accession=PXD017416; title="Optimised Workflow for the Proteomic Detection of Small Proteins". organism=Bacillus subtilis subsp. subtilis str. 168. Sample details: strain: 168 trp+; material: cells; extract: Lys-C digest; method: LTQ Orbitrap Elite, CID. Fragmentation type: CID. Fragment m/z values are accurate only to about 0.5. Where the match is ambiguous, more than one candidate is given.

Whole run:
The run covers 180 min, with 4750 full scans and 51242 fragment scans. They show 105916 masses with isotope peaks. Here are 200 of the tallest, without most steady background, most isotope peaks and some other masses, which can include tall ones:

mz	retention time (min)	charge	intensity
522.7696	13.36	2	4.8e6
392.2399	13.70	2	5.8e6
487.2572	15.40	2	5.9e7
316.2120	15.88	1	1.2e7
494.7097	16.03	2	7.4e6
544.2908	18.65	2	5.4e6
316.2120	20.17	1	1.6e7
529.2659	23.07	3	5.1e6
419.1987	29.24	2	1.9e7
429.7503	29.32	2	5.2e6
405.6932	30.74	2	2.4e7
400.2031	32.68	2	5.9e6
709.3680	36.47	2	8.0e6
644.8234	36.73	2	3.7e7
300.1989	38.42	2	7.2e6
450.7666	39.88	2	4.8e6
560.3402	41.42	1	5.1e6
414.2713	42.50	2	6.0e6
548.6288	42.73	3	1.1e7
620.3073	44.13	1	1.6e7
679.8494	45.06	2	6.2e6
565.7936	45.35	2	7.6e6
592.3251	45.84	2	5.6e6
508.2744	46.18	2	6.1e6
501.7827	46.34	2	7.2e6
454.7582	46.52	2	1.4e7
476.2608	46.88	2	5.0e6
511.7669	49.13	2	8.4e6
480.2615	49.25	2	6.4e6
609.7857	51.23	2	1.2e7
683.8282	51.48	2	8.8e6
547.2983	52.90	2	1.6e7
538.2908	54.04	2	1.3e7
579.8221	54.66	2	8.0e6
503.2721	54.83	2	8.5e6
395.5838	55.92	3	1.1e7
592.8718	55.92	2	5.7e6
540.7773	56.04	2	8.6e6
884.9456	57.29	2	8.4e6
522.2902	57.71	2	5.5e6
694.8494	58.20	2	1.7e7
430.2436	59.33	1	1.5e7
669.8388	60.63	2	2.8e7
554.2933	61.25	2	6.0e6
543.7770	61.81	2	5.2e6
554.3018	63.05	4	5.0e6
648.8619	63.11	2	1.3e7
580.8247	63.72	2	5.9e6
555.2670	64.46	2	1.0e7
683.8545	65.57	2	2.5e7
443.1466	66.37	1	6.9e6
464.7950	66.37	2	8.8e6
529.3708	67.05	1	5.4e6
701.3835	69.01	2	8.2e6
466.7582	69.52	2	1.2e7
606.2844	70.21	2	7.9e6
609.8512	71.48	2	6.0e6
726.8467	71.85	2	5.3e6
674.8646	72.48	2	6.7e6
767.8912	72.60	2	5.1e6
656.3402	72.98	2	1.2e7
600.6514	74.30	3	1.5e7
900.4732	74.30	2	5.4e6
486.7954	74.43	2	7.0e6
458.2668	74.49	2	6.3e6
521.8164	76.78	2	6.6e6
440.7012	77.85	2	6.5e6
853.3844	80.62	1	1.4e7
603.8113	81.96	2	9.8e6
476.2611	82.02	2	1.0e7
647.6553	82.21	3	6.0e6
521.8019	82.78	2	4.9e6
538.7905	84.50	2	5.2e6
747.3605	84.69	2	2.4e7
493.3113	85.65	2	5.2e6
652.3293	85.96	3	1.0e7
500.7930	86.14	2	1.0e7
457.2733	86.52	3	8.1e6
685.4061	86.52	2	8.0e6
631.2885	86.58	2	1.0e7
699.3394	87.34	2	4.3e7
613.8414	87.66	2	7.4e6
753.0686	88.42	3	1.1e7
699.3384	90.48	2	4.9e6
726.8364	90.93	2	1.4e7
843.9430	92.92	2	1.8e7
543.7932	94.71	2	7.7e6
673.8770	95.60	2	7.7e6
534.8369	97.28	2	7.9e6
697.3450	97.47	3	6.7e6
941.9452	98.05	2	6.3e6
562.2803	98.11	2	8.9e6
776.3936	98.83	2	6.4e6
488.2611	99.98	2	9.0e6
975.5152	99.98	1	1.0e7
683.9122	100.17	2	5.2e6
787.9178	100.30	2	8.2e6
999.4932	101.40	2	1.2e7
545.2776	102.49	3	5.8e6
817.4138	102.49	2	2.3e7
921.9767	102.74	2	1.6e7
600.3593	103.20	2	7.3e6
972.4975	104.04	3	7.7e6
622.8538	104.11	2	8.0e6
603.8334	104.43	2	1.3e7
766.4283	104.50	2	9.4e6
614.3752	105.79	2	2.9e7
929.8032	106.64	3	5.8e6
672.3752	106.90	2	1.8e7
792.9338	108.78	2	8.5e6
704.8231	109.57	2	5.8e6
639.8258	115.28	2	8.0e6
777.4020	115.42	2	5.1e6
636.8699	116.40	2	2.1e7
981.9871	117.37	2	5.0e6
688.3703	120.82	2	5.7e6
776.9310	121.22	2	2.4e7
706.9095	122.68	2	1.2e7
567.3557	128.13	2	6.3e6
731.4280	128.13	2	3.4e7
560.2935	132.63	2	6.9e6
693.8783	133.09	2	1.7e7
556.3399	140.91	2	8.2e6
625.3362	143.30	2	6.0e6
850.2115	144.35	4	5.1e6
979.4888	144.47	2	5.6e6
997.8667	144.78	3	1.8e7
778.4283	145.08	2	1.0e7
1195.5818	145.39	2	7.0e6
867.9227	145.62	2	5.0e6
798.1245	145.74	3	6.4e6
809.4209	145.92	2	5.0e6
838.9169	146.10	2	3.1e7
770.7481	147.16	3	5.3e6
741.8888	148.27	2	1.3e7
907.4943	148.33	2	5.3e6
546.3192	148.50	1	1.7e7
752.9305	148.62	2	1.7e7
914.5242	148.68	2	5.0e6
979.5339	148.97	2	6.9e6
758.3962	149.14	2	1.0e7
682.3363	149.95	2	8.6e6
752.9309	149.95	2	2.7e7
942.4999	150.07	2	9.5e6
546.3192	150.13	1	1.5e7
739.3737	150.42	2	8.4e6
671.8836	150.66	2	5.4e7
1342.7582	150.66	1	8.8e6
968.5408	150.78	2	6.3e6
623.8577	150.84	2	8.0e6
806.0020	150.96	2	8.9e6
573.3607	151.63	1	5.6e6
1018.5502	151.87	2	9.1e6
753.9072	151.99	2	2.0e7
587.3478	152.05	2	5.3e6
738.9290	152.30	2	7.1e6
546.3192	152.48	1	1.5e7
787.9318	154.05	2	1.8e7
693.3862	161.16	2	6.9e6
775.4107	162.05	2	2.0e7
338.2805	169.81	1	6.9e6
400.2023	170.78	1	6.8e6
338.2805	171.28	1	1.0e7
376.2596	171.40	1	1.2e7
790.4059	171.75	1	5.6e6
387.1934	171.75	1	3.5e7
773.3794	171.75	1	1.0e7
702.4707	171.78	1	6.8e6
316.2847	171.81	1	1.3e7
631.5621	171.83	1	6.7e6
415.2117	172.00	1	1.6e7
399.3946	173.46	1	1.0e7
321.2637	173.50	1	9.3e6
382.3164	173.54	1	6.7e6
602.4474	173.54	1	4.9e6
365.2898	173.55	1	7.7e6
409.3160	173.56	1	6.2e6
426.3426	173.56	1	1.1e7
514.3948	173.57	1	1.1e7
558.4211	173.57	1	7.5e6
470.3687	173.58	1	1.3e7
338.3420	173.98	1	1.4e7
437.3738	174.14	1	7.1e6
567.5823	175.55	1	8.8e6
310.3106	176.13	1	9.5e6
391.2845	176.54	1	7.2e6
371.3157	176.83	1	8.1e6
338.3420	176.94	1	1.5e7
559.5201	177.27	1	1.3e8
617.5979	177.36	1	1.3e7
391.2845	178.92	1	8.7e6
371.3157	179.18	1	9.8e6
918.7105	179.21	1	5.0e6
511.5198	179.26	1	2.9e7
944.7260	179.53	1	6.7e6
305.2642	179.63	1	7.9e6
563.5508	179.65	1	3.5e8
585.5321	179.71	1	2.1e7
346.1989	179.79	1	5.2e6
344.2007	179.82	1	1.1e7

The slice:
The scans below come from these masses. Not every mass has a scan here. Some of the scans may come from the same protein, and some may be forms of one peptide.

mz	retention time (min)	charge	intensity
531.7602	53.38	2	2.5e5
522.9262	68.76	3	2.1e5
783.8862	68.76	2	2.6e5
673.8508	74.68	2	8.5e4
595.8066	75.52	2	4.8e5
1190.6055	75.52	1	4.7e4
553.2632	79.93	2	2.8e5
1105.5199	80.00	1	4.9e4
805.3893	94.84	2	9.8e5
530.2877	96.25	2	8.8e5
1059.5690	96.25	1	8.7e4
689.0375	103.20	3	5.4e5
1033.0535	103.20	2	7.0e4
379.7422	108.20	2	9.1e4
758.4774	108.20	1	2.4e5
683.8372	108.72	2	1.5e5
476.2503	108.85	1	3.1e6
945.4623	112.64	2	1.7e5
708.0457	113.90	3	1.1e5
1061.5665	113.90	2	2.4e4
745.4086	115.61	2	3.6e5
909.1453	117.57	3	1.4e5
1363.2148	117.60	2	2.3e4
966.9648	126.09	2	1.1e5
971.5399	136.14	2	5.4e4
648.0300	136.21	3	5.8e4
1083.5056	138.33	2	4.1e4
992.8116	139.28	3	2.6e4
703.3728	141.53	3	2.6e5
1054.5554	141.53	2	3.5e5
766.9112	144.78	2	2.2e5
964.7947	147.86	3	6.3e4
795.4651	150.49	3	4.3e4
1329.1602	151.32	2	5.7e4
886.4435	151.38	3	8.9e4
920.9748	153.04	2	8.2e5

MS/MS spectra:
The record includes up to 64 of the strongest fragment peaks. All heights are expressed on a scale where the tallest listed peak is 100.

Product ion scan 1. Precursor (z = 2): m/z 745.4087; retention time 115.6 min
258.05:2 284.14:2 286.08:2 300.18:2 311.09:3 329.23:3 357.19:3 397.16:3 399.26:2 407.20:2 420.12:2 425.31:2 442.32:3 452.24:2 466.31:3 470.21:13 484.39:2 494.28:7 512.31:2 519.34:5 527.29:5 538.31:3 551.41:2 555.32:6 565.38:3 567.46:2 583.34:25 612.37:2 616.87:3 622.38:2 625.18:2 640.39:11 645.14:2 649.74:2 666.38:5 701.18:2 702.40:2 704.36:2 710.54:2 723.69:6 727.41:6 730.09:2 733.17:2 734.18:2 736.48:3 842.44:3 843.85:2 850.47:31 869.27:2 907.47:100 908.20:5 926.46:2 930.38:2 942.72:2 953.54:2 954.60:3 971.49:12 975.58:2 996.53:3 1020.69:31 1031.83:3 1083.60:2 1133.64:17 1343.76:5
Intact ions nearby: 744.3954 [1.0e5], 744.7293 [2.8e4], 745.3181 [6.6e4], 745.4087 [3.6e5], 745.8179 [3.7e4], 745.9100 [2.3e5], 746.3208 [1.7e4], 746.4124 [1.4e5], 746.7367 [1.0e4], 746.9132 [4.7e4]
Fragment annotation: 494.28 y(4)+, 850.47 y(7)+ +PQM, 907.47 y(8)+ +G, 1020.69 y(9)+ +I, 1133.64 y(10)+ +L, 567.46 y(10)++, 616.87 y(11)++ +V, 357.19 b(4)+, 470.21 b(5)+ +L, 583.34 b(6)+ +I, 640.39 b(7)+ +G, 996.53 b(10)+ +PQM, 1083.60 b(11)+ +S, 1343.76 b(13)+ +FL, 452.24 b(5)-H2O+, 565.38 b(6)-H2O+, 622.38 b(7)-H2O+, 329.23 a(4)+, 442.32 a(5)+, 555.32 a(6)+, 612.37 a(7)+
First choice: ADAVLIGPQMSFLK
Estimated confidence: 99%

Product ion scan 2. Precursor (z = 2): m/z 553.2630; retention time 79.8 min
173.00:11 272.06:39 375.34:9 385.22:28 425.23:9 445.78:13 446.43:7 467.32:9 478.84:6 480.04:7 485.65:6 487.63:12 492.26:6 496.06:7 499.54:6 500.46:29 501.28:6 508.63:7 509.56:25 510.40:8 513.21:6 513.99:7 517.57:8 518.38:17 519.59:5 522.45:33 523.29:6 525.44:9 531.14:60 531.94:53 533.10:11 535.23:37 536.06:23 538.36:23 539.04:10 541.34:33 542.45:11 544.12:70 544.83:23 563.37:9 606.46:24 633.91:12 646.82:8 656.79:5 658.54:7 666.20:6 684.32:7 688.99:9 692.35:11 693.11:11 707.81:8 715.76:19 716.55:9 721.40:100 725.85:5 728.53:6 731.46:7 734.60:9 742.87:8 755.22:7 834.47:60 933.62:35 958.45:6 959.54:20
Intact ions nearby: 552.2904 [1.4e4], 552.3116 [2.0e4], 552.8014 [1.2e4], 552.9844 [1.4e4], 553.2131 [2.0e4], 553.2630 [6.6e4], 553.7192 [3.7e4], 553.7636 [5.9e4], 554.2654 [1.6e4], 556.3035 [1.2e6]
Fragment annotation: 375.34 y(3)+ +DIK, 535.23 y(4)+ +C(cam), 606.46 y(5)+ +A, 721.40 y(6)+ +D, 834.47 y(7)+ +L, 933.62 y(8)+ +V, 467.32 y(8)++, 173.00 b(1)+ +(carb)-E, 272.06 b(2)+ +V, 385.22 b(3)+ +L, 500.46 b(4)+ +D, 731.46 b(6)+ +AC(cam), 959.54 b(8)+ +DI, 518.38 y(4)-NH3+, 544.12 precursor-H2O++, 501.28 b(4)+ isotope
First choice: (carb)-EVLDAC(cam)DIK
Estimated confidence: 90%

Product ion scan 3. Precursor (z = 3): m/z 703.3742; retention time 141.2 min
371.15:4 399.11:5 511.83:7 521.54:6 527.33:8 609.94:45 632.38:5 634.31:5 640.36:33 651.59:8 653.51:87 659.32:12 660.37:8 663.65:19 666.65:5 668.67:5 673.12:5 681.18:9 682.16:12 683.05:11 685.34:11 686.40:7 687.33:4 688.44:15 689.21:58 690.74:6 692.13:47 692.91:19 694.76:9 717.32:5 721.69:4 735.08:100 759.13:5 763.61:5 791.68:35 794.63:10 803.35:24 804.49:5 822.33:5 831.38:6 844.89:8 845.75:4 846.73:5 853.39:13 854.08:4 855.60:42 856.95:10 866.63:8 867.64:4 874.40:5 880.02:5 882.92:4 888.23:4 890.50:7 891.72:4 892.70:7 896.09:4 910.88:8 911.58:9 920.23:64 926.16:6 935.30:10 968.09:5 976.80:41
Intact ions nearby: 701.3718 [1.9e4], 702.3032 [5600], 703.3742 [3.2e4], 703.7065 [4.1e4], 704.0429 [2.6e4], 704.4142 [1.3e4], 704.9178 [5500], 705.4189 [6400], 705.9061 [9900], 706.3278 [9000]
Fragment annotation: 511.83 y(8)++, 609.94 y(10)++ +PV, 653.51 y(11)++ +S, 735.08 y(12)++ +Y, 791.68 y(13)++ +L, 855.60 y(14)++ +Q, 920.23 y(15)++ +E, 976.80 y(16)++ +I, 651.59 y(16)+++, 399.11 b(3)+ +(carb)-LIE, 527.33 b(4)+ +Q, 640.36 b(5)+ +L, 803.35 b(6)+ +Y, 890.50 b(7)+ +S, 804.49 b(6)+ isotope
First choice: (carb)-LIEQLYSPVRFEESINK
Estimated confidence: 85%

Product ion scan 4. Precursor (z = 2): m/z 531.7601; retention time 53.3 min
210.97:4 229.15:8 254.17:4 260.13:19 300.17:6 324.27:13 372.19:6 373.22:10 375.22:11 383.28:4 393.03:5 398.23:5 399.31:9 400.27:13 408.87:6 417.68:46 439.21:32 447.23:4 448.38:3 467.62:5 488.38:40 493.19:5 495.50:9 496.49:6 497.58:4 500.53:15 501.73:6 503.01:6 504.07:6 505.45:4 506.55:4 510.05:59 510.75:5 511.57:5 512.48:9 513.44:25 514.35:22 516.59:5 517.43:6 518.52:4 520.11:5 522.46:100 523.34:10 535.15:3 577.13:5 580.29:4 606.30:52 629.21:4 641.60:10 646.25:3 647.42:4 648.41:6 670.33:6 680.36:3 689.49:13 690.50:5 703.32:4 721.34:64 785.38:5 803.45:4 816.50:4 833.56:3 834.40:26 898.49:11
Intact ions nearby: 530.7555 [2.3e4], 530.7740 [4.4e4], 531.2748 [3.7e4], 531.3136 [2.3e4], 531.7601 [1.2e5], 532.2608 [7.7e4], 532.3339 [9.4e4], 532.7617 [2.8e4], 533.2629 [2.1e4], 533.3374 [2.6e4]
Compared with scan 2, the neutral mass is about 43.01 Da lighter. The peaks in common include that scan's y(3)+, y(5)+, y(6)+ and y(7)+. Moved by the same mass: that scan's b(2)+ to 229.15.
Fragment annotation: 260.13 y(2)+ +IK, 375.22 y(3)+ +D, 606.30 y(5)+ +AC(cam), 721.34 y(6)+ +D, 834.40 y(7)+ +L, 417.68 y(7)++, 229.15 b(2)+ +EV, 803.45 b(7)+, 703.32 y(6)-H2O+, 324.27 b(3)-H2O+, 439.21 b(4)-H2O+, 670.33 b(6)-H2O+, 785.38 b(7)-H2O+, 898.49 b(8)-H2O+, 522.46 precursor-H2O++
First choice: EVLDAC(cam)DIK
Estimated confidence: 98%

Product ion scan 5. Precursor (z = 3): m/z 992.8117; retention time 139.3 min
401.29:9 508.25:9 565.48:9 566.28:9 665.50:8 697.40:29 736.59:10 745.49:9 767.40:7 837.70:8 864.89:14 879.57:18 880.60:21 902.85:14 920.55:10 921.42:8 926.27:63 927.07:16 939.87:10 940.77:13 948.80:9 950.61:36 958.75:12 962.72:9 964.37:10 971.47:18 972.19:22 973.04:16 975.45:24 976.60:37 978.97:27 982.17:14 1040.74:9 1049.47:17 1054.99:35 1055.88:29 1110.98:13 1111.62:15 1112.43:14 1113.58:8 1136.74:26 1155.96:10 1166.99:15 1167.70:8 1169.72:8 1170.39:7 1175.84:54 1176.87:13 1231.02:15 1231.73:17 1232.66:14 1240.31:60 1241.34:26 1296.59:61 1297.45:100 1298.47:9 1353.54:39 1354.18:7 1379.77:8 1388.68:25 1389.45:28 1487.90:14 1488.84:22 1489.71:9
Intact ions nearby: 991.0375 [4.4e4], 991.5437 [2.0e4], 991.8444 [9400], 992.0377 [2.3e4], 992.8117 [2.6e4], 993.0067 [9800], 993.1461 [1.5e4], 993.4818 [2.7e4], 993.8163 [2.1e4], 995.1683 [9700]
Fragment annotation: 508.25 y(4)+, 880.60 y(8)+, 745.49 y(14)++, 1296.59 y(24)++, 864.89 y(24)+++, 1353.54 y(25)++ +L, 1388.68 b(12)+, 1049.47 b(19)++
First choice: (carb)-EVLDAC(cam)DIKDADVPVISNVSADVMTEK
Estimated confidence: 30%

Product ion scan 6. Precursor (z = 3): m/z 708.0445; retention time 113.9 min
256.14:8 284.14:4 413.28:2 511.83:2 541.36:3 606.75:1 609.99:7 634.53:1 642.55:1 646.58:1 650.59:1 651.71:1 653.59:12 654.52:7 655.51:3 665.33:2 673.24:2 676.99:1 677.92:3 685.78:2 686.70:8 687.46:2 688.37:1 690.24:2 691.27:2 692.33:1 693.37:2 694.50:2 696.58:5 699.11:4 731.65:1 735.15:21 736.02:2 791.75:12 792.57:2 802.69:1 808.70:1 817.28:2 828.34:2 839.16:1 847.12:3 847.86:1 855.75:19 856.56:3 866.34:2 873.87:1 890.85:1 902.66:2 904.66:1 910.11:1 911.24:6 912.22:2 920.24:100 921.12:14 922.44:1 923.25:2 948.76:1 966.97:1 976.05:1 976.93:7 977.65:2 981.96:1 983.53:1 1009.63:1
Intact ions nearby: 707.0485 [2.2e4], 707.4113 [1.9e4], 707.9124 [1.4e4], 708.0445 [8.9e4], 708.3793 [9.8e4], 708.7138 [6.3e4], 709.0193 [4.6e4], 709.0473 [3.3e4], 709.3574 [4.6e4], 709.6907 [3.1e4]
Compared with scan 3, this peptide measures about 14.01 Da heavier. Recurring here: scan 3's y(10)++, y(11)++, y(12)++, y(13)++, y(14)++ and y(15)++. Moved by the same mass: that scan's b(4)+ to 541.36.
Fragment annotation: 609.99 y(10)++, 653.59 y(11)++ +S, 735.15 y(12)++ +Y, 791.75 y(13)++ +L, 855.75 y(14)++ +Q, 920.24 y(15)++ +E, 284.14 b(2)+ +(cam)-LI, 541.36 b(4)+ +EQ, 256.14 a(2)+
First choice: (cam)-LIEQLYSPVRFEESINK
Estimated confidence: 85%

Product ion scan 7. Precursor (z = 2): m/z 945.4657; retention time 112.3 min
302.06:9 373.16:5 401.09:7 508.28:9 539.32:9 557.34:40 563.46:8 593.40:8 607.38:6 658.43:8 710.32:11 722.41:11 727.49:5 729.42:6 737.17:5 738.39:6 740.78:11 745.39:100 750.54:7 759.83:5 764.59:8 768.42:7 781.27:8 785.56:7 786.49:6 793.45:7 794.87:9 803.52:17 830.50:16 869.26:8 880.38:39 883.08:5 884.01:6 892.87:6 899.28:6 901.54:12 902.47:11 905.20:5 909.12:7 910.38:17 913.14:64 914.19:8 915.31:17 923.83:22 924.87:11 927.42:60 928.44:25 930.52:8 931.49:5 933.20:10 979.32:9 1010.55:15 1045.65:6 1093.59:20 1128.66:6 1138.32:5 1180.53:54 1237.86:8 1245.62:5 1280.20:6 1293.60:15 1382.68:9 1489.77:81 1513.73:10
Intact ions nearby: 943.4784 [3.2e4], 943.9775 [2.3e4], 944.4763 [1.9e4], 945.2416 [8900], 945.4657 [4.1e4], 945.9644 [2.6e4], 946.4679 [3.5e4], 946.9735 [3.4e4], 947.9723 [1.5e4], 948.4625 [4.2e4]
Fragment annotation: 508.28 y(4)+, 607.38 y(5)+ +V, 722.41 y(6)+ +D, 793.45 y(7)+ +A, 880.38 y(8)+ +S, 1093.59 y(10)+ +NV, 1180.53 y(11)+ +S, 1293.60 y(12)+ +I, 1489.77 y(14)+ +PV, 745.39 y(14)++, 794.87 y(15)++ +V, 302.06 b(3)+ +DAD, 401.09 b(4)+ +V, 710.32 b(7)+ +PVI, 1010.55 b(10)+ +SNV, 1382.68 b(14)+, 1513.73 b(15)+ +M, 373.16 a(4)+
First choice: DADVPVISNVSADVMTEK
Estimated confidence: 99%

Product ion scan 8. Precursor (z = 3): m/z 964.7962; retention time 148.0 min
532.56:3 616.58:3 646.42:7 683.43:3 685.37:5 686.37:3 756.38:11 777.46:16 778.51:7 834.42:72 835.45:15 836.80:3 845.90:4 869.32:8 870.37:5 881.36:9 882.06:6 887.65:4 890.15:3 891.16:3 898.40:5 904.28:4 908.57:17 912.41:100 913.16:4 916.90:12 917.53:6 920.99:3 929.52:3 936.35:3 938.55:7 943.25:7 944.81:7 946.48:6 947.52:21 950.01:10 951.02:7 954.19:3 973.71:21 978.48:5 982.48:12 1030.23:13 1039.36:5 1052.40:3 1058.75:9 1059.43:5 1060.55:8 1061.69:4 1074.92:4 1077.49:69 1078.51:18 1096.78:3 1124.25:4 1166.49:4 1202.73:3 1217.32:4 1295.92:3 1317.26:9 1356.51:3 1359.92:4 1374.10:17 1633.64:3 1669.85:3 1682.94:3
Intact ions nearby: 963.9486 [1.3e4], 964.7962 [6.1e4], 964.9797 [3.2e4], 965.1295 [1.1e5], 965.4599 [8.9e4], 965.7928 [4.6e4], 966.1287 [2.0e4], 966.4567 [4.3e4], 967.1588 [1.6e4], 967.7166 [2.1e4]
Fragment annotation: 646.42 y(6)+, 777.46 y(7)+ +M, 834.42 y(8)+ +G, 947.52 y(9)+ +L, 1060.55 y(10)+ +I, 1202.73 y(12)+ +AA, 978.48 b(8)+, 1077.49 b(9)+ +V, 845.90 b(16)++, 881.36 b(17)++ +A, 916.90 b(18)++ +A, 973.71 b(19)++ +I, 1030.23 b(20)++ +L, 1058.75 b(21)++ +G, 1124.25 b(22)++ +M, 1217.32 b(24)++ +DA, 1317.26 b(26)++ +EA, 1374.10 b(27)++ +L, 929.52 y(9)-H2O+, 1059.43 b(9)-H2O+, 778.51 y(7)+ isotope, 835.45 y(8)+ isotope, 1061.69 y(10)+ isotope, 1078.51 b(9)+ isotope
First choice: (carb)-RGEFMNEAVPAGEGAMAAILGMDAEALK
Estimated confidence: 35%

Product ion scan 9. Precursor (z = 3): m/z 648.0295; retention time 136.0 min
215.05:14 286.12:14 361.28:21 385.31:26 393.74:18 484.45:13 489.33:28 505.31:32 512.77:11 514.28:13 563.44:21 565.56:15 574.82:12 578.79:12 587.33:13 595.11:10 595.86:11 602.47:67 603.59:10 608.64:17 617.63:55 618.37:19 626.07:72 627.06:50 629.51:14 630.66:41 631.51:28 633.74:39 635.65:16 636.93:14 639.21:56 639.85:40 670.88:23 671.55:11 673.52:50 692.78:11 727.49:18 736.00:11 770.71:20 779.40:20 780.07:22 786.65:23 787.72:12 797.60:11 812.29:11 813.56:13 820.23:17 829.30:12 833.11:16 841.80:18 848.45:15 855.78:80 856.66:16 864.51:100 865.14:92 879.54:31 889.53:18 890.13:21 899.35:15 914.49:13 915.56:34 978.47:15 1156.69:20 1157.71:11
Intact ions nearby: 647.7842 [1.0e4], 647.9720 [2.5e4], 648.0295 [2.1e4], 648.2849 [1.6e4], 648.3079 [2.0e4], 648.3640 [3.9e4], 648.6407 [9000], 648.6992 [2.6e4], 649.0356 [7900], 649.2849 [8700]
Fragment annotation: 361.28 y(3)+ +TLK, 489.33 y(4)+ +Q, 602.47 y(5)+ +I, 673.52 y(6)+ +A, 786.65 y(7)+ +L, 915.56 y(8)+ +E, 565.56 y(10)++ +TI, 736.00 y(13)++ +DPE, 779.40 y(14)++ +S, 829.30 y(15)++ +V, 864.51 y(16)++ +A, 385.31 b(4)+, 587.33 b(6)+ +SD, 813.56 b(8)+ +PE, 914.49 b(9)+ +T, 514.28 b(10)++ +I, 1156.69 b(11)+ +E, 578.79 b(11)++, 635.65 b(12)++ +L, 670.88 b(13)++ +A, 505.31 b(10)-H2O++, 833.11 b(16)-H2O++, 889.53 b(17)-H2O++, 603.59 y(5)+ isotope, 787.72 y(7)+ isotope, 1157.71 b(11)+ isotope
First choice: TIAVSDPETIELAIQTLK
Estimated confidence: 99%

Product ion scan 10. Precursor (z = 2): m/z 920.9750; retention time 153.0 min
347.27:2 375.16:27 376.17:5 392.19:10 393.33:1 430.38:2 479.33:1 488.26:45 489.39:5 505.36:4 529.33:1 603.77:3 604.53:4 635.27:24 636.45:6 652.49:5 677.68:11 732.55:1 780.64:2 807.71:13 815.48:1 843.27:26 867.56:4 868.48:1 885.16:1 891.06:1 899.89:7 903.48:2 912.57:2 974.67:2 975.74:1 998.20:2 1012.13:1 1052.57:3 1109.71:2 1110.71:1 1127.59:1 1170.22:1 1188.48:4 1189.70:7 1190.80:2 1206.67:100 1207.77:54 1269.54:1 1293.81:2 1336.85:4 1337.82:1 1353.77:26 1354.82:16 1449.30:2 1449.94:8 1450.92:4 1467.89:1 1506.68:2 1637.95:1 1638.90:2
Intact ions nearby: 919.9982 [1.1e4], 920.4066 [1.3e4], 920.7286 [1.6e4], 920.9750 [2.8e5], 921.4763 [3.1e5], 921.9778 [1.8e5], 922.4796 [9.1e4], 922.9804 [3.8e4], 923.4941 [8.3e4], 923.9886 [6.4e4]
Fragment annotation: 392.19 y(4)+, 505.36 y(5)+ +I, 652.49 y(6)+ +F, 867.56 y(8)+ +SQ, 1052.57 y(10)+ +QG, 1109.71 y(11)+ +G, 1206.67 y(12)+ +P, 603.77 y(12)++, 1353.77 y(13)+ +F, 677.68 y(13)++, 807.71 y(15)++ +FL, 843.27 y(16)++ +A, 375.16 b(3)+ +(carb)-IAF, 488.26 b(4)+ +L, 1188.48 y(12)-H2O+, 347.27 a(3)+, 635.27 b(5)+ or y(6)-NH3+, 376.17 b(3)+ isotope, 393.33 y(4)+ isotope, 489.39 b(4)+ isotope, 868.48 y(8)+ isotope, 1110.71 y(11)+ isotope, 1207.77 y(12)+ isotope, 1354.82 y(13)+ isotope
First choice: (carb)-IAFLFPGQGSQFIGMGK
Estimated confidence: 90%

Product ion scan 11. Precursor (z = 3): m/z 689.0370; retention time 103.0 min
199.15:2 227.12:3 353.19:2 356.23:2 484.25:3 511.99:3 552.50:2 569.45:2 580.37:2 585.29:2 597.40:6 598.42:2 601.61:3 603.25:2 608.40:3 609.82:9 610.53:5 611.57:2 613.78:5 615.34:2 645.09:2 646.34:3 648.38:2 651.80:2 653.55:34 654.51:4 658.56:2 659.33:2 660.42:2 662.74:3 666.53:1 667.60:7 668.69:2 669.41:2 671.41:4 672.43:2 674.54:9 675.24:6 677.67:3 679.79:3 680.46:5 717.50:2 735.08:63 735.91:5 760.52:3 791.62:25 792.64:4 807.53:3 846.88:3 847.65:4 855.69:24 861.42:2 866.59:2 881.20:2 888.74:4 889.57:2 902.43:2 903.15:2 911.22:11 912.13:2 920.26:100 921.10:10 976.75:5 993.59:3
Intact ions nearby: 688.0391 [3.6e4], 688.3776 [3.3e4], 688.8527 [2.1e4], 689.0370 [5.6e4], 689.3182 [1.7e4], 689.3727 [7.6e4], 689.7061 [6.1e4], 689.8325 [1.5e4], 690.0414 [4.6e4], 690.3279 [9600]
Compared with scan 6, this peptide measures about 57.02 Da lighter. The peaks in common include scan 6's y(10)++, y(11)++, y(12)++, y(13)++, y(14)++ and y(15)++. Shifted by that mass: scan 6's b(2)+ to 227.12, b(4)+ to 484.25.
Fragment annotation: 866.59 y(7)+, 511.99 y(8)++ +R, 609.82 y(10)++ +PV, 653.55 y(11)++ +S, 735.08 y(12)++ +Y, 791.62 y(13)++ +L, 855.69 y(14)++ +Q, 920.26 y(15)++ +E, 976.75 y(16)++ +I, 227.12 b(2)+ +LI, 484.25 b(4)+ +EQ, 597.40 b(5)+ +L, 760.52 b(6)+ +Y, 903.15 b(15)++, 911.22 y(15)-H2O++, 580.37 b(5)-NH3+, 598.42 b(5)+ isotope
First choice: LIEQLYSPVRFEESINK
Estimated confidence: 99%

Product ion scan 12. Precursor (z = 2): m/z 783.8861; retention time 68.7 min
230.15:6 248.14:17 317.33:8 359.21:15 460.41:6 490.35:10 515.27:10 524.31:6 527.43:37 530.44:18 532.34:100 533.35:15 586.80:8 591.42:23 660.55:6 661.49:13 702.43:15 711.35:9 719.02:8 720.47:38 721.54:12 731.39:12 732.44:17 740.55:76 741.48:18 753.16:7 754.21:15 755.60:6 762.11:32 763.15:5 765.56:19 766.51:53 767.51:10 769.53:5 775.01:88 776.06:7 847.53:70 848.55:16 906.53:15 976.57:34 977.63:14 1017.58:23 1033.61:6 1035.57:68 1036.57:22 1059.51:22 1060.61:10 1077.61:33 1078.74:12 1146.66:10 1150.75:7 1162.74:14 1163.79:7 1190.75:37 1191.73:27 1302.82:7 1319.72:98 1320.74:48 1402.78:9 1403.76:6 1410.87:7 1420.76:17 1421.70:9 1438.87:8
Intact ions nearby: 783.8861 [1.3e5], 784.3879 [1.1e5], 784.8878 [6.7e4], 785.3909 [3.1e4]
Fragment annotation: 248.14 y(2)+ +TK, 490.35 y(4)+ +LE, 591.42 y(5)+ +T, 720.47 y(6)+ +E, 906.53 y(8)+ +AD, 1035.57 y(9)+ +E, 1150.75 y(10)+ +D, 1410.87 y(12)+ +LF, 532.34 b(4)+, 661.49 b(5)+ +E, 732.44 b(6)+ +A, 847.53 b(7)+ +D, 976.57 b(8)+ +E, 1077.61 b(9)+ +T, 1190.75 b(10)+ +L, 1319.72 b(11)+ +E, 660.55 b(11)++, 1420.76 b(12)+ +T, 230.15 y(2)-H2O+, 359.21 y(3)-H2O+, 702.43 y(6)-H2O+, 1017.58 y(9)-H2O+, 515.27 b(4)-NH3+, 1059.51 b(9)-H2O+, 1302.82 b(11)-NH3+, 1402.78 b(12)-H2O+, 775.01 precursor-H2O++, 533.35 b(4)+ isotope, 721.54 y(6)+ isotope, 848.55 b(7)+ isotope, 977.63 b(8)+ isotope, 1036.57 y(9)+ isotope, 1060.61 b(9)-H2O+ isotope, 1078.74 b(9)+ isotope, 1191.73 b(10)+ isotope, 1320.74 b(11)+ isotope, 1421.70 b(12)+ isotope
First choice: RLFDEADETLETK
Estimated confidence: 99%

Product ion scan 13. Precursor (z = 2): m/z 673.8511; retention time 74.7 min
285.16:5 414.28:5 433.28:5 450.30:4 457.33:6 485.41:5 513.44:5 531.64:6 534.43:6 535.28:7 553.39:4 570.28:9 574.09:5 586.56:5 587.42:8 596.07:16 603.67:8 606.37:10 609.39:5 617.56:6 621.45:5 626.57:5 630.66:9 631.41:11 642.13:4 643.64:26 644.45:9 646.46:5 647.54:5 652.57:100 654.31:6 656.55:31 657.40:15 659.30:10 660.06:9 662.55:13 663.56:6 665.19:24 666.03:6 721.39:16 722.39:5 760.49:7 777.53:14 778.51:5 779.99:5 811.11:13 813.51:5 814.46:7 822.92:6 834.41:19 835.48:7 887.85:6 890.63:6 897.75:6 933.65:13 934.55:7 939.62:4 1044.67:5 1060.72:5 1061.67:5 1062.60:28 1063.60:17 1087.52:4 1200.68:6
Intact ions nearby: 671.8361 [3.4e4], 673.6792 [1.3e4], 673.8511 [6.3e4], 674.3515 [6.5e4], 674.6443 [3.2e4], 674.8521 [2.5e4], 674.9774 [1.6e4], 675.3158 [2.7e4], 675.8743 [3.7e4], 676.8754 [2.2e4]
Relative to scan 2, this peptide measures about 241.18 Da heavier. Recurring here: scan 2's y(4)+, y(5)+, y(6)+, y(7)+ and y(8)+. Moved by the same mass: scan 2's b(1)+ to 414.28 (b(3)+ here), b(2)+ to 513.44 (b(4)+ here), b(3)+ to 626.57 (b(5)+ here), b(8)+ to 1200.68 (b(10)+ here).
Fragment annotation: 535.28 y(4)+, 606.37 y(5)+ +A, 721.39 y(6)+ +D, 834.41 y(7)+ +L, 933.65 y(8)+ +V, 1062.60 y(9)+ +E, 617.56 y(10)++ +K(carb), 285.16 b(2)+ +LK(carb), 414.28 b(3)+ +E, 513.44 b(4)+ +V, 626.57 b(5)+ +L, 1087.52 b(9)+, 1200.68 b(10)+ +I, 1044.67 y(9)-H2O+, 609.39 b(5)-NH3+, 485.41 a(4)+, 665.19 precursor-H2O++, 722.39 y(6)+ isotope, 835.48 y(7)+ isotope, 934.55 y(8)+ isotope, 1063.60 y(9)+ isotope
First choice: LK(carb)EVLDAC(cam)DIK
Estimated confidence: 50%
Other possibilities: (carb)-LKEVLDAC(cam)DIK 35%
The doubt is over which residue is modified.

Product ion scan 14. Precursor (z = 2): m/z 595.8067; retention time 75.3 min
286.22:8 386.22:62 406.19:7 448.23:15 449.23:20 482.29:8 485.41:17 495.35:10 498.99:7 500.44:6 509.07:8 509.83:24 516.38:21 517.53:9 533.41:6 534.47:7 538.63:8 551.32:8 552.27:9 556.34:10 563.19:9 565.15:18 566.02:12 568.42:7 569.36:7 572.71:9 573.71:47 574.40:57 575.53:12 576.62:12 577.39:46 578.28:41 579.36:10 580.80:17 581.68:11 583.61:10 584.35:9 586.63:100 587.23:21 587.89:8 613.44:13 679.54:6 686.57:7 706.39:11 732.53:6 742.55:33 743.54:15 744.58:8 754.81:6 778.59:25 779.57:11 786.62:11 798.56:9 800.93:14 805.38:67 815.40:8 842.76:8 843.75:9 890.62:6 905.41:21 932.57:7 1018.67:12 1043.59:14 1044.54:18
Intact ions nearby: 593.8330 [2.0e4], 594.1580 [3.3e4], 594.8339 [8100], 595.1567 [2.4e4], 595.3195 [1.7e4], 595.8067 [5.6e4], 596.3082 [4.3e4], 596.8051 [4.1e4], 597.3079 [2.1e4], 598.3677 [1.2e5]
Fragment annotation: 386.22 y(4)+, 485.41 y(5)+ +V, 613.44 y(6)+ +Q, 742.55 y(7)+ +E, 905.41 y(8)+ +Y, 1018.67 y(9)+ +L, 509.83 y(9)++, 286.22 b(2)+ +(carb)-EL, 449.23 b(3)+ +Y, 706.39 b(5)+ +EQ, 805.38 b(6)+ +V, 1044.54 b(9)+ +PAA, 586.63 precursor-H2O++, 743.54 y(7)+ isotope
First choice: (carb)-ELYEQVPAAK
Estimated confidence: 90%

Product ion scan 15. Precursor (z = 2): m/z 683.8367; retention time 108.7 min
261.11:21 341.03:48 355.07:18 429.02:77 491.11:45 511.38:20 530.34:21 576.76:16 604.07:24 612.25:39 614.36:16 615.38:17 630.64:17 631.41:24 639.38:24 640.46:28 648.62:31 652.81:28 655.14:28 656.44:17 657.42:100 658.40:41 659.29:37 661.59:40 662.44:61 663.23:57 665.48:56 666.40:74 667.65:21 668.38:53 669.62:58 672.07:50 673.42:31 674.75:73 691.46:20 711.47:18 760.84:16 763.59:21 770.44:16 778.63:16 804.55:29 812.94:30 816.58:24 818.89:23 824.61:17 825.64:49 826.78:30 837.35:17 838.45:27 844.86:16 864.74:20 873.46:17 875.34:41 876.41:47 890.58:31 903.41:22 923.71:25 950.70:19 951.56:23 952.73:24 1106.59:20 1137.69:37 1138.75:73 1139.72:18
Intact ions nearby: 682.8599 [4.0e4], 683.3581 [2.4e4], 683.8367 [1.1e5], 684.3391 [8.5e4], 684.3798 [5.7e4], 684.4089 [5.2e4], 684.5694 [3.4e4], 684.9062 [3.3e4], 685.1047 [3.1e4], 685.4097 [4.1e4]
Fragment annotation: 261.11 y(2)+ +NQ, 491.11 y(4)+ +MV, 604.07 y(5)+ +L, 691.46 y(6)+ +S, 804.55 y(7)+ +L, 875.34 y(8)+ +A, 876.41 b(8)+, 1106.59 b(10)+ +MV, 674.75 precursor-H2O++
First choice: AYEQALSLMVNQ
Estimated confidence: 95%

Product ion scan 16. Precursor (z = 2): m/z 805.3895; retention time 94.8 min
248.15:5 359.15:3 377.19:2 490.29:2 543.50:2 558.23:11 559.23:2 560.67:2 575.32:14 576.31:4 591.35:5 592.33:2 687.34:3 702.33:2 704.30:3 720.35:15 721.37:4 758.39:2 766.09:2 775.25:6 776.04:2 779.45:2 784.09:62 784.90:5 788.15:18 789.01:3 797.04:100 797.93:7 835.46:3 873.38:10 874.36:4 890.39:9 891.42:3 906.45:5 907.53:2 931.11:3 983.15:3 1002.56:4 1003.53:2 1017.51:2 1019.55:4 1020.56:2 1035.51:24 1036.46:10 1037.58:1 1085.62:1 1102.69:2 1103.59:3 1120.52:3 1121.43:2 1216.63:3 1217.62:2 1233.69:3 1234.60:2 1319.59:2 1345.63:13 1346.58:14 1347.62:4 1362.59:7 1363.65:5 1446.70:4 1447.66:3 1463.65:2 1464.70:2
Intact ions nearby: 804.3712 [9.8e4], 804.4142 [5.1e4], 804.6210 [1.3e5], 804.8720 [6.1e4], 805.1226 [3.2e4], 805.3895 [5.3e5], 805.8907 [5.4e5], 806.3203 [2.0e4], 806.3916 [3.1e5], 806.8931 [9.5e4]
Relative to scan 12, the neutral mass is about 43.01 Da heavier. Shared peaks include scan 12's y(2)+, y(4)+, y(5)+, y(6)+, y(8)+ and y(9)+. Moved by the same mass: that scan's b(4)+ to 575.32, b(5)+ to 704.30, b(6)+ to 775.25, b(7)+ to 890.39, b(8)+ to 1019.55.
Fragment annotation: 248.15 y(2)+ +TK, 377.19 y(3)+ +E, 490.29 y(4)+ +L, 591.35 y(5)+ +T, 720.35 y(6)+ +E, 835.46 y(7)+ +D, 906.45 y(8)+ +A, 1035.51 y(9)+ +E, 575.32 b(4)+, 704.30 b(5)+ +E, 775.25 b(6)+ +A, 890.39 b(7)+ +D, 1019.55 b(8)+ +E, 1120.52 b(9)+ +T, 1233.69 b(10)+ +L, 1362.59 b(11)+ +E, 1463.65 b(12)+ +T, 359.15 y(3)-H2O+, 702.33 y(6)-H2O+, 1017.51 y(9)-H2O+, 558.23 b(4)-NH3+, 687.34 b(5)-NH3+, 758.39 b(6)-NH3+, 873.38 b(7)-NH3+, 1002.56 b(8)-NH3+, 1103.59 b(9)-NH3+, 1216.63 b(10)-NH3+, 1345.63 b(11)-NH3+, 1446.70 b(12)-NH3+, 559.23 b(4)-NH3+ isotope, 576.31 b(4)+ isotope, 592.33 y(5)+ isotope, 721.37 y(6)+ isotope, 874.36 b(7)-NH3+ isotope, 891.42 b(7)+ isotope, 907.53 y(8)+ isotope, 1003.53 b(8)-NH3+ isotope, 1020.56 b(8)+ isotope, 1036.46 y(9)+ isotope, 1121.43 b(9)+ isotope, 1217.62 b(10)-NH3+ isotope, 1234.60 b(10)+ isotope, 1363.65 b(11)+ isotope, 1447.66 b(12)-NH3+ isotope
First choice: (carb)-RLFDEADETLETK
Estimated confidence: 85%

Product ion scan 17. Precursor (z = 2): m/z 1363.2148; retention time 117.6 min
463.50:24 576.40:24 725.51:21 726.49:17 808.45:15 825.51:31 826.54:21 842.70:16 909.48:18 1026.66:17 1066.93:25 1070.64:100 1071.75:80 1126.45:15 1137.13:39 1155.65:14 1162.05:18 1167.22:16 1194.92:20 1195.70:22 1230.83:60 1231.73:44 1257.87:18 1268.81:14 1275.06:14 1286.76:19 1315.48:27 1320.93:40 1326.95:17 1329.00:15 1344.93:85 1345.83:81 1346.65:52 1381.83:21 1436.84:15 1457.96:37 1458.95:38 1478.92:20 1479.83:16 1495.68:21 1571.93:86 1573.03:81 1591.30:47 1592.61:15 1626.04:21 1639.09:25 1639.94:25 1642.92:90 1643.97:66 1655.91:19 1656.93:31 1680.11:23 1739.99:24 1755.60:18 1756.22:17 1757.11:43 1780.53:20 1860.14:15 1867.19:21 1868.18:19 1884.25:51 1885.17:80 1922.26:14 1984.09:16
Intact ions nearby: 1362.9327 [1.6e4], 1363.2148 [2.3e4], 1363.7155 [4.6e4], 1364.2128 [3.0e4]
Fragment annotation: 463.50 y(5)+, 576.40 y(6)+ +I, 1070.64 y(11)+, 1230.83 y(12)+ +C(cam), 1344.93 y(13)+ +N, 1457.96 y(14)+ +L, 1571.93 y(15)+ +N, 1642.92 y(16)+ +A, 1756.22 y(17)+ +L, 1884.25 y(18)+ +Q, 842.70 b(8)+, 1268.81 b(12)+, 1381.83 b(13)+ +L, 1655.91 b(15)+ +NC(cam), 1626.04 y(16)-NH3+, 1867.19 y(18)-NH3+, 725.51 b(7)-H2O+, 825.51 b(8)-NH3+, 1478.92 b(14)-NH3+, 826.54 b(8)-NH3+ isotope, 1071.75 y(11)+ isotope, 1231.73 y(12)+ isotope, 1345.83 y(13)+ isotope, 1458.95 y(14)+ isotope, 1479.83 b(14)-NH3+ isotope, 1573.03 y(15)+ isotope, 1643.97 y(16)+ isotope, 1868.18 y(18)-NH3+ isotope
First choice: VTEEGNLVQLANLNC(cam)PGQIVISGTAK
Estimated confidence: 90%

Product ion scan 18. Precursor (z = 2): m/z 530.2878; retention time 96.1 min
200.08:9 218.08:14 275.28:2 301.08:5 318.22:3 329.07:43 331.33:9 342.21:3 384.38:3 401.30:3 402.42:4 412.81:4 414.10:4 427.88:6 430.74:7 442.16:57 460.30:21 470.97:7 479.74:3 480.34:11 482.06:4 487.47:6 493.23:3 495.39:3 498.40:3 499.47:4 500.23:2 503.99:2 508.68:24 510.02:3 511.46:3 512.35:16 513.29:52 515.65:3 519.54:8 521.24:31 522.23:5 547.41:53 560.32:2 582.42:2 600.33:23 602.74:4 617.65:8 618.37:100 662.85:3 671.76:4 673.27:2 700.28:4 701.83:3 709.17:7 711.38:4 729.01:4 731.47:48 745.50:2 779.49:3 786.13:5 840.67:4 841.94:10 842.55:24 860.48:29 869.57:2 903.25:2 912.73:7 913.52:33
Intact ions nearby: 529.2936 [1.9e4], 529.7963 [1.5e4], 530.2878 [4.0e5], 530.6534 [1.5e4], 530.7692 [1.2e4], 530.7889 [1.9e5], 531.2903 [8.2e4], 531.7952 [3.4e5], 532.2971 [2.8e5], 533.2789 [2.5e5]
Fragment annotation: 218.08 y(2)+ +AK, 331.33 y(3)+ +L, 460.30 y(4)+ +E, 547.41 y(5)+ +S, 618.37 y(6)+ +A, 731.47 y(7)+ +L, 860.48 y(8)+ +E, 430.74 y(8)++, 480.34 y(9)++ +V, 200.08 b(2)+ +(carb)-GV, 329.07 b(3)+ +E, 442.16 b(4)+ +L, 513.29 b(5)+ +A, 600.33 b(6)+ +S, 913.52 b(9)+ +ELA, 711.38 b(7)-H2O+, 842.55 b(8)+ or y(8)-H2O+, 521.24 precursor-H2O++
First choice: (carb)-GVELASELAK
Estimated confidence: 90%

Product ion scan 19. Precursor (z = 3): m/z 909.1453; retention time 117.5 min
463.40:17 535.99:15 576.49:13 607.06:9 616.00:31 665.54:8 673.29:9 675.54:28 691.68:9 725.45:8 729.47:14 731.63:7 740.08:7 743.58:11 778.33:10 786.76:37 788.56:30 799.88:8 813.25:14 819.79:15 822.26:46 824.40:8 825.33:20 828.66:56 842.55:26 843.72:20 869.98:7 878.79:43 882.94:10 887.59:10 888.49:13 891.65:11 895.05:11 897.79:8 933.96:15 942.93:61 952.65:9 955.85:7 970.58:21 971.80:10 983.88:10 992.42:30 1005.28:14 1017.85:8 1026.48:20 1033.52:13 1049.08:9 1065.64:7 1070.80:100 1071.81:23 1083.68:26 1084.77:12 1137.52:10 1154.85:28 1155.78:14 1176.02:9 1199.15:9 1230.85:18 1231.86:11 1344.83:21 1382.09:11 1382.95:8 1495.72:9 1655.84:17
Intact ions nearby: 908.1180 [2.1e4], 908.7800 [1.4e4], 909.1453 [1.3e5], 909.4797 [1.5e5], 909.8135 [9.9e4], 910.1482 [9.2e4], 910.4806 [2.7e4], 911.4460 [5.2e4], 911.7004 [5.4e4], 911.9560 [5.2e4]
Same neutral mass as scan 17, at another charge and at about the same time. Recurring here: that scan's b(8)+, b(15)+, y(5)+, y(6)+, y(11)+, y(12)+ and y(13)+.
Fragment annotation: 463.40 y(5)+, 576.49 y(6)+ +I, 675.54 y(7)+ +V, 788.56 y(8)+ +I, 1070.80 y(11)+ +PGQ, 535.99 y(11)++, 1230.85 y(12)+ +C(cam), 616.00 y(12)++, 1344.83 y(13)+ +N, 673.29 y(13)++, 729.47 y(14)++ +L, 786.76 y(15)++ +N, 822.26 y(16)++ +A, 878.79 y(17)++ +L, 942.93 y(18)++ +Q, 992.42 y(19)++ +V, 1049.08 y(20)++ +L, 743.58 b(7)+, 842.55 b(8)+ +V, 970.58 b(9)+ +Q, 1083.68 b(10)+ +L, 1154.85 b(11)+ +A, 691.68 b(13)++ +NL, 1655.84 b(15)+ +NC(cam), 828.66 b(15)++, 1026.48 b(19)++, 1176.02 b(22)++ +VIS, 813.25 y(16)-H2O++, 725.45 b(7)-H2O+, 824.40 b(8)-H2O+, 952.65 b(9)-H2O+, 1065.64 b(10)-H2O+, 1071.81 y(11)+ isotope, 1084.77 b(10)+ isotope, 1155.78 b(11)+ isotope, 1231.86 y(12)+ isotope
First choice: VTEEGNLVQLANLNC(cam)PGQIVISGTAK
Estimated confidence: 99%

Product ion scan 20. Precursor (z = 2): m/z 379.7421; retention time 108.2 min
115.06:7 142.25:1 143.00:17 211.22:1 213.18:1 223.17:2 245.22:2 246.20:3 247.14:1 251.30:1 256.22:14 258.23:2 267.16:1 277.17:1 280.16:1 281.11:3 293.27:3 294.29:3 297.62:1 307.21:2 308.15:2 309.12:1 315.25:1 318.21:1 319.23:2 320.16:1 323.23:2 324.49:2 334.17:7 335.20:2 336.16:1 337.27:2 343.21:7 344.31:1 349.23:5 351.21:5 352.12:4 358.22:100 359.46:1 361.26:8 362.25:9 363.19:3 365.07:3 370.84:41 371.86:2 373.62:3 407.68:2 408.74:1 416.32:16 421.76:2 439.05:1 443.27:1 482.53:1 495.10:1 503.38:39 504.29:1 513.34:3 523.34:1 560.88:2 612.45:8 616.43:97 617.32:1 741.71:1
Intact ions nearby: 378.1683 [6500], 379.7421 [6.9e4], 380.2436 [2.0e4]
Fragment annotation: 246.20 y(2)+ +VK, 416.32 y(4)+ +GL, 503.38 y(5)+ +S, 616.43 y(6)+ +L, 143.00 b(1)+ +(carb)-V, 256.22 b(2)+ +L, 343.21 b(3)+ +S, 513.34 b(5)+ +GL, 612.45 b(6)+ +V, 115.06 a(1)+, 370.84 precursor-H2O++, 504.29 y(5)+ isotope, 617.32 y(6)+ isotope
First choice: (carb)-VLSGLVK
Estimated confidence: 85%

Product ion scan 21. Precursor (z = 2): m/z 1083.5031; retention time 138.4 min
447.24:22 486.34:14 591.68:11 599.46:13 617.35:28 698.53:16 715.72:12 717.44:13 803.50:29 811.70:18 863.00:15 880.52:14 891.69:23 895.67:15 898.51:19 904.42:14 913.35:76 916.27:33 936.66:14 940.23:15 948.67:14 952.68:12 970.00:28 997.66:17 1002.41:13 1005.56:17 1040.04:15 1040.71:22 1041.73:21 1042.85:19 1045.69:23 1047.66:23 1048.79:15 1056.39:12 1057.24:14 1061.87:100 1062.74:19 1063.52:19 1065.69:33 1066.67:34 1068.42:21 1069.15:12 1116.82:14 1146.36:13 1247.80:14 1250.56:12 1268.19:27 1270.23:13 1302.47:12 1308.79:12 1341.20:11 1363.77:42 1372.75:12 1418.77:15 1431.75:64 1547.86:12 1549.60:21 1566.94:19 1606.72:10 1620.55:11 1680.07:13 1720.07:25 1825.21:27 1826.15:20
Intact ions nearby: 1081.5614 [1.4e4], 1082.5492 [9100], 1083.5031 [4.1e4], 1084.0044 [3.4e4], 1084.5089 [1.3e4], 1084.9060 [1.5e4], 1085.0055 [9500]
Fragment annotation: 447.24 y(4)+, 617.35 y(6)+ +AV, 803.50 y(7)+ +W, 1045.69 y(9)+ +EI, 1116.82 y(10)+ +A, 1431.75 y(13)+ +GEE, 880.52 y(16)++ +QSI, 997.66 y(18)++ +YA, 1250.56 b(11)+, 1363.77 b(12)+ +I, 1549.60 b(13)+ +W, 599.46 y(6)-H2O+, 898.51 y(8)-H2O+, 717.44 b(6)-H2O+, 904.42 b(8)-NH3+, 916.27 y(17)++ or y(8)+
First choice: (carb)-EYAQSIGEEAEIWAVGQDK
Estimated confidence: 90%

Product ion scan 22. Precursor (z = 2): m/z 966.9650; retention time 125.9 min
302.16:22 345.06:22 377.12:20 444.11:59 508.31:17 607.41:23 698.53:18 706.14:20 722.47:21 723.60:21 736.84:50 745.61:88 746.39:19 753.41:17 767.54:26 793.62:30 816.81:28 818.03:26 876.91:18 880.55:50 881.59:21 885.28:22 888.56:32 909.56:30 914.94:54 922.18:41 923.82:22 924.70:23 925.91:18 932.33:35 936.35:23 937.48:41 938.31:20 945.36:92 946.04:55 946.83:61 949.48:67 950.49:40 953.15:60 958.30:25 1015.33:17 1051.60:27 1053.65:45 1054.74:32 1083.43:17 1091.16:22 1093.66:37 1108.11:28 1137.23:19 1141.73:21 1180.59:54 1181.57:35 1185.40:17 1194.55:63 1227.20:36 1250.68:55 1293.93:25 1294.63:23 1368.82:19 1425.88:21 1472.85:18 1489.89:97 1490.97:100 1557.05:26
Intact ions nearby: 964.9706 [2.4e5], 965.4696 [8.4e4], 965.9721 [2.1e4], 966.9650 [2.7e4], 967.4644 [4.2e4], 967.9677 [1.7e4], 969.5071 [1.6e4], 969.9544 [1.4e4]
Fragment annotation: nothing assigned
First choice: no reliable match

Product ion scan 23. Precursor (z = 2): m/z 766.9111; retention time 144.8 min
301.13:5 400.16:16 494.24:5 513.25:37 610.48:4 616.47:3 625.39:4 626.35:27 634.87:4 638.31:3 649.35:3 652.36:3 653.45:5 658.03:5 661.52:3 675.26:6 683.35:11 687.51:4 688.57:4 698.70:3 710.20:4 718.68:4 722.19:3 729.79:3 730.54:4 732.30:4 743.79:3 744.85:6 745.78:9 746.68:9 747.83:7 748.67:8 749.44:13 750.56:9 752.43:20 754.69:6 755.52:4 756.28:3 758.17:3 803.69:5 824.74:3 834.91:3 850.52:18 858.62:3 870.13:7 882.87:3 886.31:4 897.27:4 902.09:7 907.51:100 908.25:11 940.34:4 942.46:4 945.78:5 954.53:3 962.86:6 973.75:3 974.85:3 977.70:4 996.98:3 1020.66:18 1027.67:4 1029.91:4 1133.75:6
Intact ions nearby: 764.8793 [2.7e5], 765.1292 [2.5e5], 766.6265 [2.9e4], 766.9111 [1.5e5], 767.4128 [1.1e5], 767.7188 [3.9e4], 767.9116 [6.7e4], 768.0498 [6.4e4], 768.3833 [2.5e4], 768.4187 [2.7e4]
Compared with scan 1, this peptide measures about 43.00 Da heavier. Recurring here: that scan's y(4)+, y(7)+, y(8)+ and y(9)+. Shifted by that mass: that scan's b(4)+ to 400.16, b(5)+ to 513.25, b(6)+ to 626.35, b(7)+ to 683.35.
Fragment annotation: 494.24 y(4)+, 625.39 y(5)+ +M, 850.52 y(7)+ +PQ, 907.51 y(8)+ +G, 1020.66 y(9)+ +I, 652.36 y(12)++ +AVL, 301.13 b(3)+ +(carb)-ADA, 400.16 b(4)+ +V, 513.25 b(5)+ +L, 626.35 b(6)+ +I, 683.35 b(7)+ +G, 752.43 a(8)+
First choice: (carb)-ADAVLIGPQMSFLK
Estimated confidence: 90%

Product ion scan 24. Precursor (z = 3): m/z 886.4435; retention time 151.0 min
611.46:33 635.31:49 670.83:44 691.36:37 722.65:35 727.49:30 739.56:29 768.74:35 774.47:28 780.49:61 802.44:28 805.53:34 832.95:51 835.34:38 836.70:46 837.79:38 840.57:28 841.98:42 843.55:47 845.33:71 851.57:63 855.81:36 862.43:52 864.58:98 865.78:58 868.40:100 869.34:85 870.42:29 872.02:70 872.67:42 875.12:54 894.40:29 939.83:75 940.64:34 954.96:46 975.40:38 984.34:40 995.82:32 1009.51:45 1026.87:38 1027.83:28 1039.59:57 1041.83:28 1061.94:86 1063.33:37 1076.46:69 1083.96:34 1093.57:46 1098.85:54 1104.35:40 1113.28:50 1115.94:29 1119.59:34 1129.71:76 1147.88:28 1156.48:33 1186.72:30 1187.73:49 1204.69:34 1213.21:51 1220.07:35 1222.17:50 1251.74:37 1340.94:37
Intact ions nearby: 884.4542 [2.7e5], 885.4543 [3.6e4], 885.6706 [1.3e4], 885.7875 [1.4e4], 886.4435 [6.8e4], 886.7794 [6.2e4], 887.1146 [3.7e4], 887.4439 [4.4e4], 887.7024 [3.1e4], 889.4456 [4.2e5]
Against scan 9, the neutral mass is about 715.24 Da heavier. The peaks in common include that scan's b(11)+, b(12)++ and b(13)++. Shifted by that mass, divided by the ion's charge: that scan's y(3)+ to 1076.46 (y(9)+ here), y(4)+ to 1204.69 (y(10)+ here), y(13)++ to 1093.57 (y(19)++ here), y(15)++ to 1186.72 (y(21)++ here), y(16)++ to 1222.17 (y(22)++ here).
Fragment annotation: 691.36 y(6)+, 862.43 y(7)+ +K(carb), 975.40 y(8)+ +L, 1076.46 y(9)+ +T, 1204.69 y(10)+ +Q, 872.67 y(15)++, 1093.57 y(19)++, 1186.72 y(21)++ +VS, 1222.17 y(22)++ +A, 1156.48 b(11)+, 635.31 b(12)++ +L, 670.83 b(13)++ +A, 727.49 b(14)++ +I, 841.98 b(16)++ +QT, 984.34 b(18)++ +LK(carb), 1113.28 b(20)++ +EE
First choice: TIAVSDPETIELAIQTLK(carb)EENDNA
Estimated confidence: 85%

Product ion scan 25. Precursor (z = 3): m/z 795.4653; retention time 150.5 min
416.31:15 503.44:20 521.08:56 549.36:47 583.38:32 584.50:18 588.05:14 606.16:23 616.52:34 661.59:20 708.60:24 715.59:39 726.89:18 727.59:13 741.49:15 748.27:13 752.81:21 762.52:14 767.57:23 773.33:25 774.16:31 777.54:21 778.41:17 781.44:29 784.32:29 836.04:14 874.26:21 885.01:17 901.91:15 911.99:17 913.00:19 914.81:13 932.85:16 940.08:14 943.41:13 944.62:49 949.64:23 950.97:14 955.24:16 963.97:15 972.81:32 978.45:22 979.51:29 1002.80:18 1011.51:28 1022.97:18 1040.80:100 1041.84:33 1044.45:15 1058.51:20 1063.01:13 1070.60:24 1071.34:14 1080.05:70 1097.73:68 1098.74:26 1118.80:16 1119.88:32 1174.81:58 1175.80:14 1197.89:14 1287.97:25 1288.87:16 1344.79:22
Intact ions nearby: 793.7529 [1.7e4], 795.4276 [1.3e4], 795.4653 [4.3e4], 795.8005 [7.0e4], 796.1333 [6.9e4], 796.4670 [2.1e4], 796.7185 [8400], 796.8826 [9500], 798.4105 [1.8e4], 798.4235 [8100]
Against scan 20, the neutral mass is about 1625.90 Da heavier. Recurring here: scan 20's y(4)+, y(5)+ and y(6)+.
Fragment annotation: 416.31 y(4)+, 503.44 y(5)+ +S, 616.52 y(6)+ +L, 715.59 y(7)+ +V, 1040.80 y(10)+ +PGK(carb), 521.08 y(10)++, 1097.73 y(11)+ +G, 549.36 y(11)++, 606.16 y(12)++ +I, 901.91 y(17)++, 1044.45 y(20)++ +EGV, 1080.05 y(21)++ +A, 583.38 b(6)+, 1174.81 b(11)+, 588.05 b(11)++, 1287.97 b(12)+ +I, 1344.79 b(13)+ +G, 885.01 b(17)++, 1119.88 b(22)++, 767.57 b(8)-H2O+, 1041.84 y(10)+ isotope, 1098.74 y(11)+ isotope, 1175.80 b(11)+ isotope, 1288.87 b(12)+ isotope
First choice: LIAEGVTTFIEIGPGK(carb)VLSGLVK
Estimated confidence: 90%

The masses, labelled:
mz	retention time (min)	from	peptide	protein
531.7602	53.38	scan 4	EVLDAC(cam)DIK	fabD
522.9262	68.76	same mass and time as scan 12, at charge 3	RLFDEADETLETK	fabD
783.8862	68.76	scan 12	RLFDEADETLETK	fabD
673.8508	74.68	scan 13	LK(carb)EVLDAC(cam)DIK (site uncertain)	fabD
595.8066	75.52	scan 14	(carb)-ELYEQVPAAK	fabD
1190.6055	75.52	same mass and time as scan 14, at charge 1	(carb)-ELYEQVPAAK	fabD
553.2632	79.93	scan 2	(carb)-EVLDAC(cam)DIK	fabD
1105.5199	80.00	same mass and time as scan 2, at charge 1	(carb)-EVLDAC(cam)DIK	fabD
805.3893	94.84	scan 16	(carb)-RLFDEADETLETK	fabD
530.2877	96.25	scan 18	(carb)-GVELASELAK	fabD
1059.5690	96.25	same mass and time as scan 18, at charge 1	(carb)-GVELASELAK	fabD
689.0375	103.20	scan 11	LIEQLYSPVRFEESINK	fabD
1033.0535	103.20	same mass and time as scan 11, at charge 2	LIEQLYSPVRFEESINK	fabD
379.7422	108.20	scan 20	(carb)-VLSGLVK	fabD
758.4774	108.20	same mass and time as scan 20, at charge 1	(carb)-VLSGLVK	fabD
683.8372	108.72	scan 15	AYEQALSLMVNQ	gmuB
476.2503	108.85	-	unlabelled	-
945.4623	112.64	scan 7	DADVPVISNVSADVMTEK	fabD
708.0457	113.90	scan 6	(cam)-LIEQLYSPVRFEESINK	fabD
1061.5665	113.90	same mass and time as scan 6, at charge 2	(cam)-LIEQLYSPVRFEESINK	fabD
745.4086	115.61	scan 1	ADAVLIGPQMSFLK	gmuB
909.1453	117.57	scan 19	VTEEGNLVQLANLNC(cam)PGQIVISGTAK	fabD
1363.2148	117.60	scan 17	VTEEGNLVQLANLNC(cam)PGQIVISGTAK	fabD
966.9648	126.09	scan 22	unlabelled	-
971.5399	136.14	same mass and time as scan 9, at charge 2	TIAVSDPETIELAIQTLK	fabD
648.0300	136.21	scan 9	TIAVSDPETIELAIQTLK	fabD
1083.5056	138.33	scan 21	(carb)-EYAQSIGEEAEIWAVGQDK	gmuB
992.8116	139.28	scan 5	(carb)-EVLDAC(cam)DIKDADVPVISNVSADVMTEK (only a guess)	fabD, if the peptide is right
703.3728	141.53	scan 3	(carb)-LIEQLYSPVRFEESINK	fabD
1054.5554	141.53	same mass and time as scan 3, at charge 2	(carb)-LIEQLYSPVRFEESINK	fabD
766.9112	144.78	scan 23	(carb)-ADAVLIGPQMSFLK	gmuB
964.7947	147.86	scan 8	(carb)-RGEFMNEAVPAGEGAMAAILGMDAEALK (only a guess)	fabD, if the peptide is right
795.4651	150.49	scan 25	LIAEGVTTFIEIGPGK(carb)VLSGLVK	fabD
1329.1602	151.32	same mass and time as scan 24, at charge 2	TIAVSDPETIELAIQTLK(carb)EENDNA	fabD
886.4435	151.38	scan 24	TIAVSDPETIELAIQTLK(carb)EENDNA	fabD
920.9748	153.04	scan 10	(carb)-IAFLFPGQGSQFIGMGK	fabD

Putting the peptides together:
- Scans 1, 15, 21 and 23: 3 peptides of PTS system oligo-beta-mannoside-specific EIIB component (gmuB, O05505). These scans cover residues 23-41, 49-62 and 92-103 of its 103 residues.
- Scans 2, 3, 4, 6, 7, 9, 10, 11, 12, 13, 14, 16, 17, 18, 19, 20, 24 and 25: 13 peptides of Malonyl CoA-acyl carrier protein transacylase (fabD, P71019). These scans cover residues 4-43, 149-184, 212-240, 247-286 and 294-317 of its 317 residues. Scans 5 and 8 may belong here too.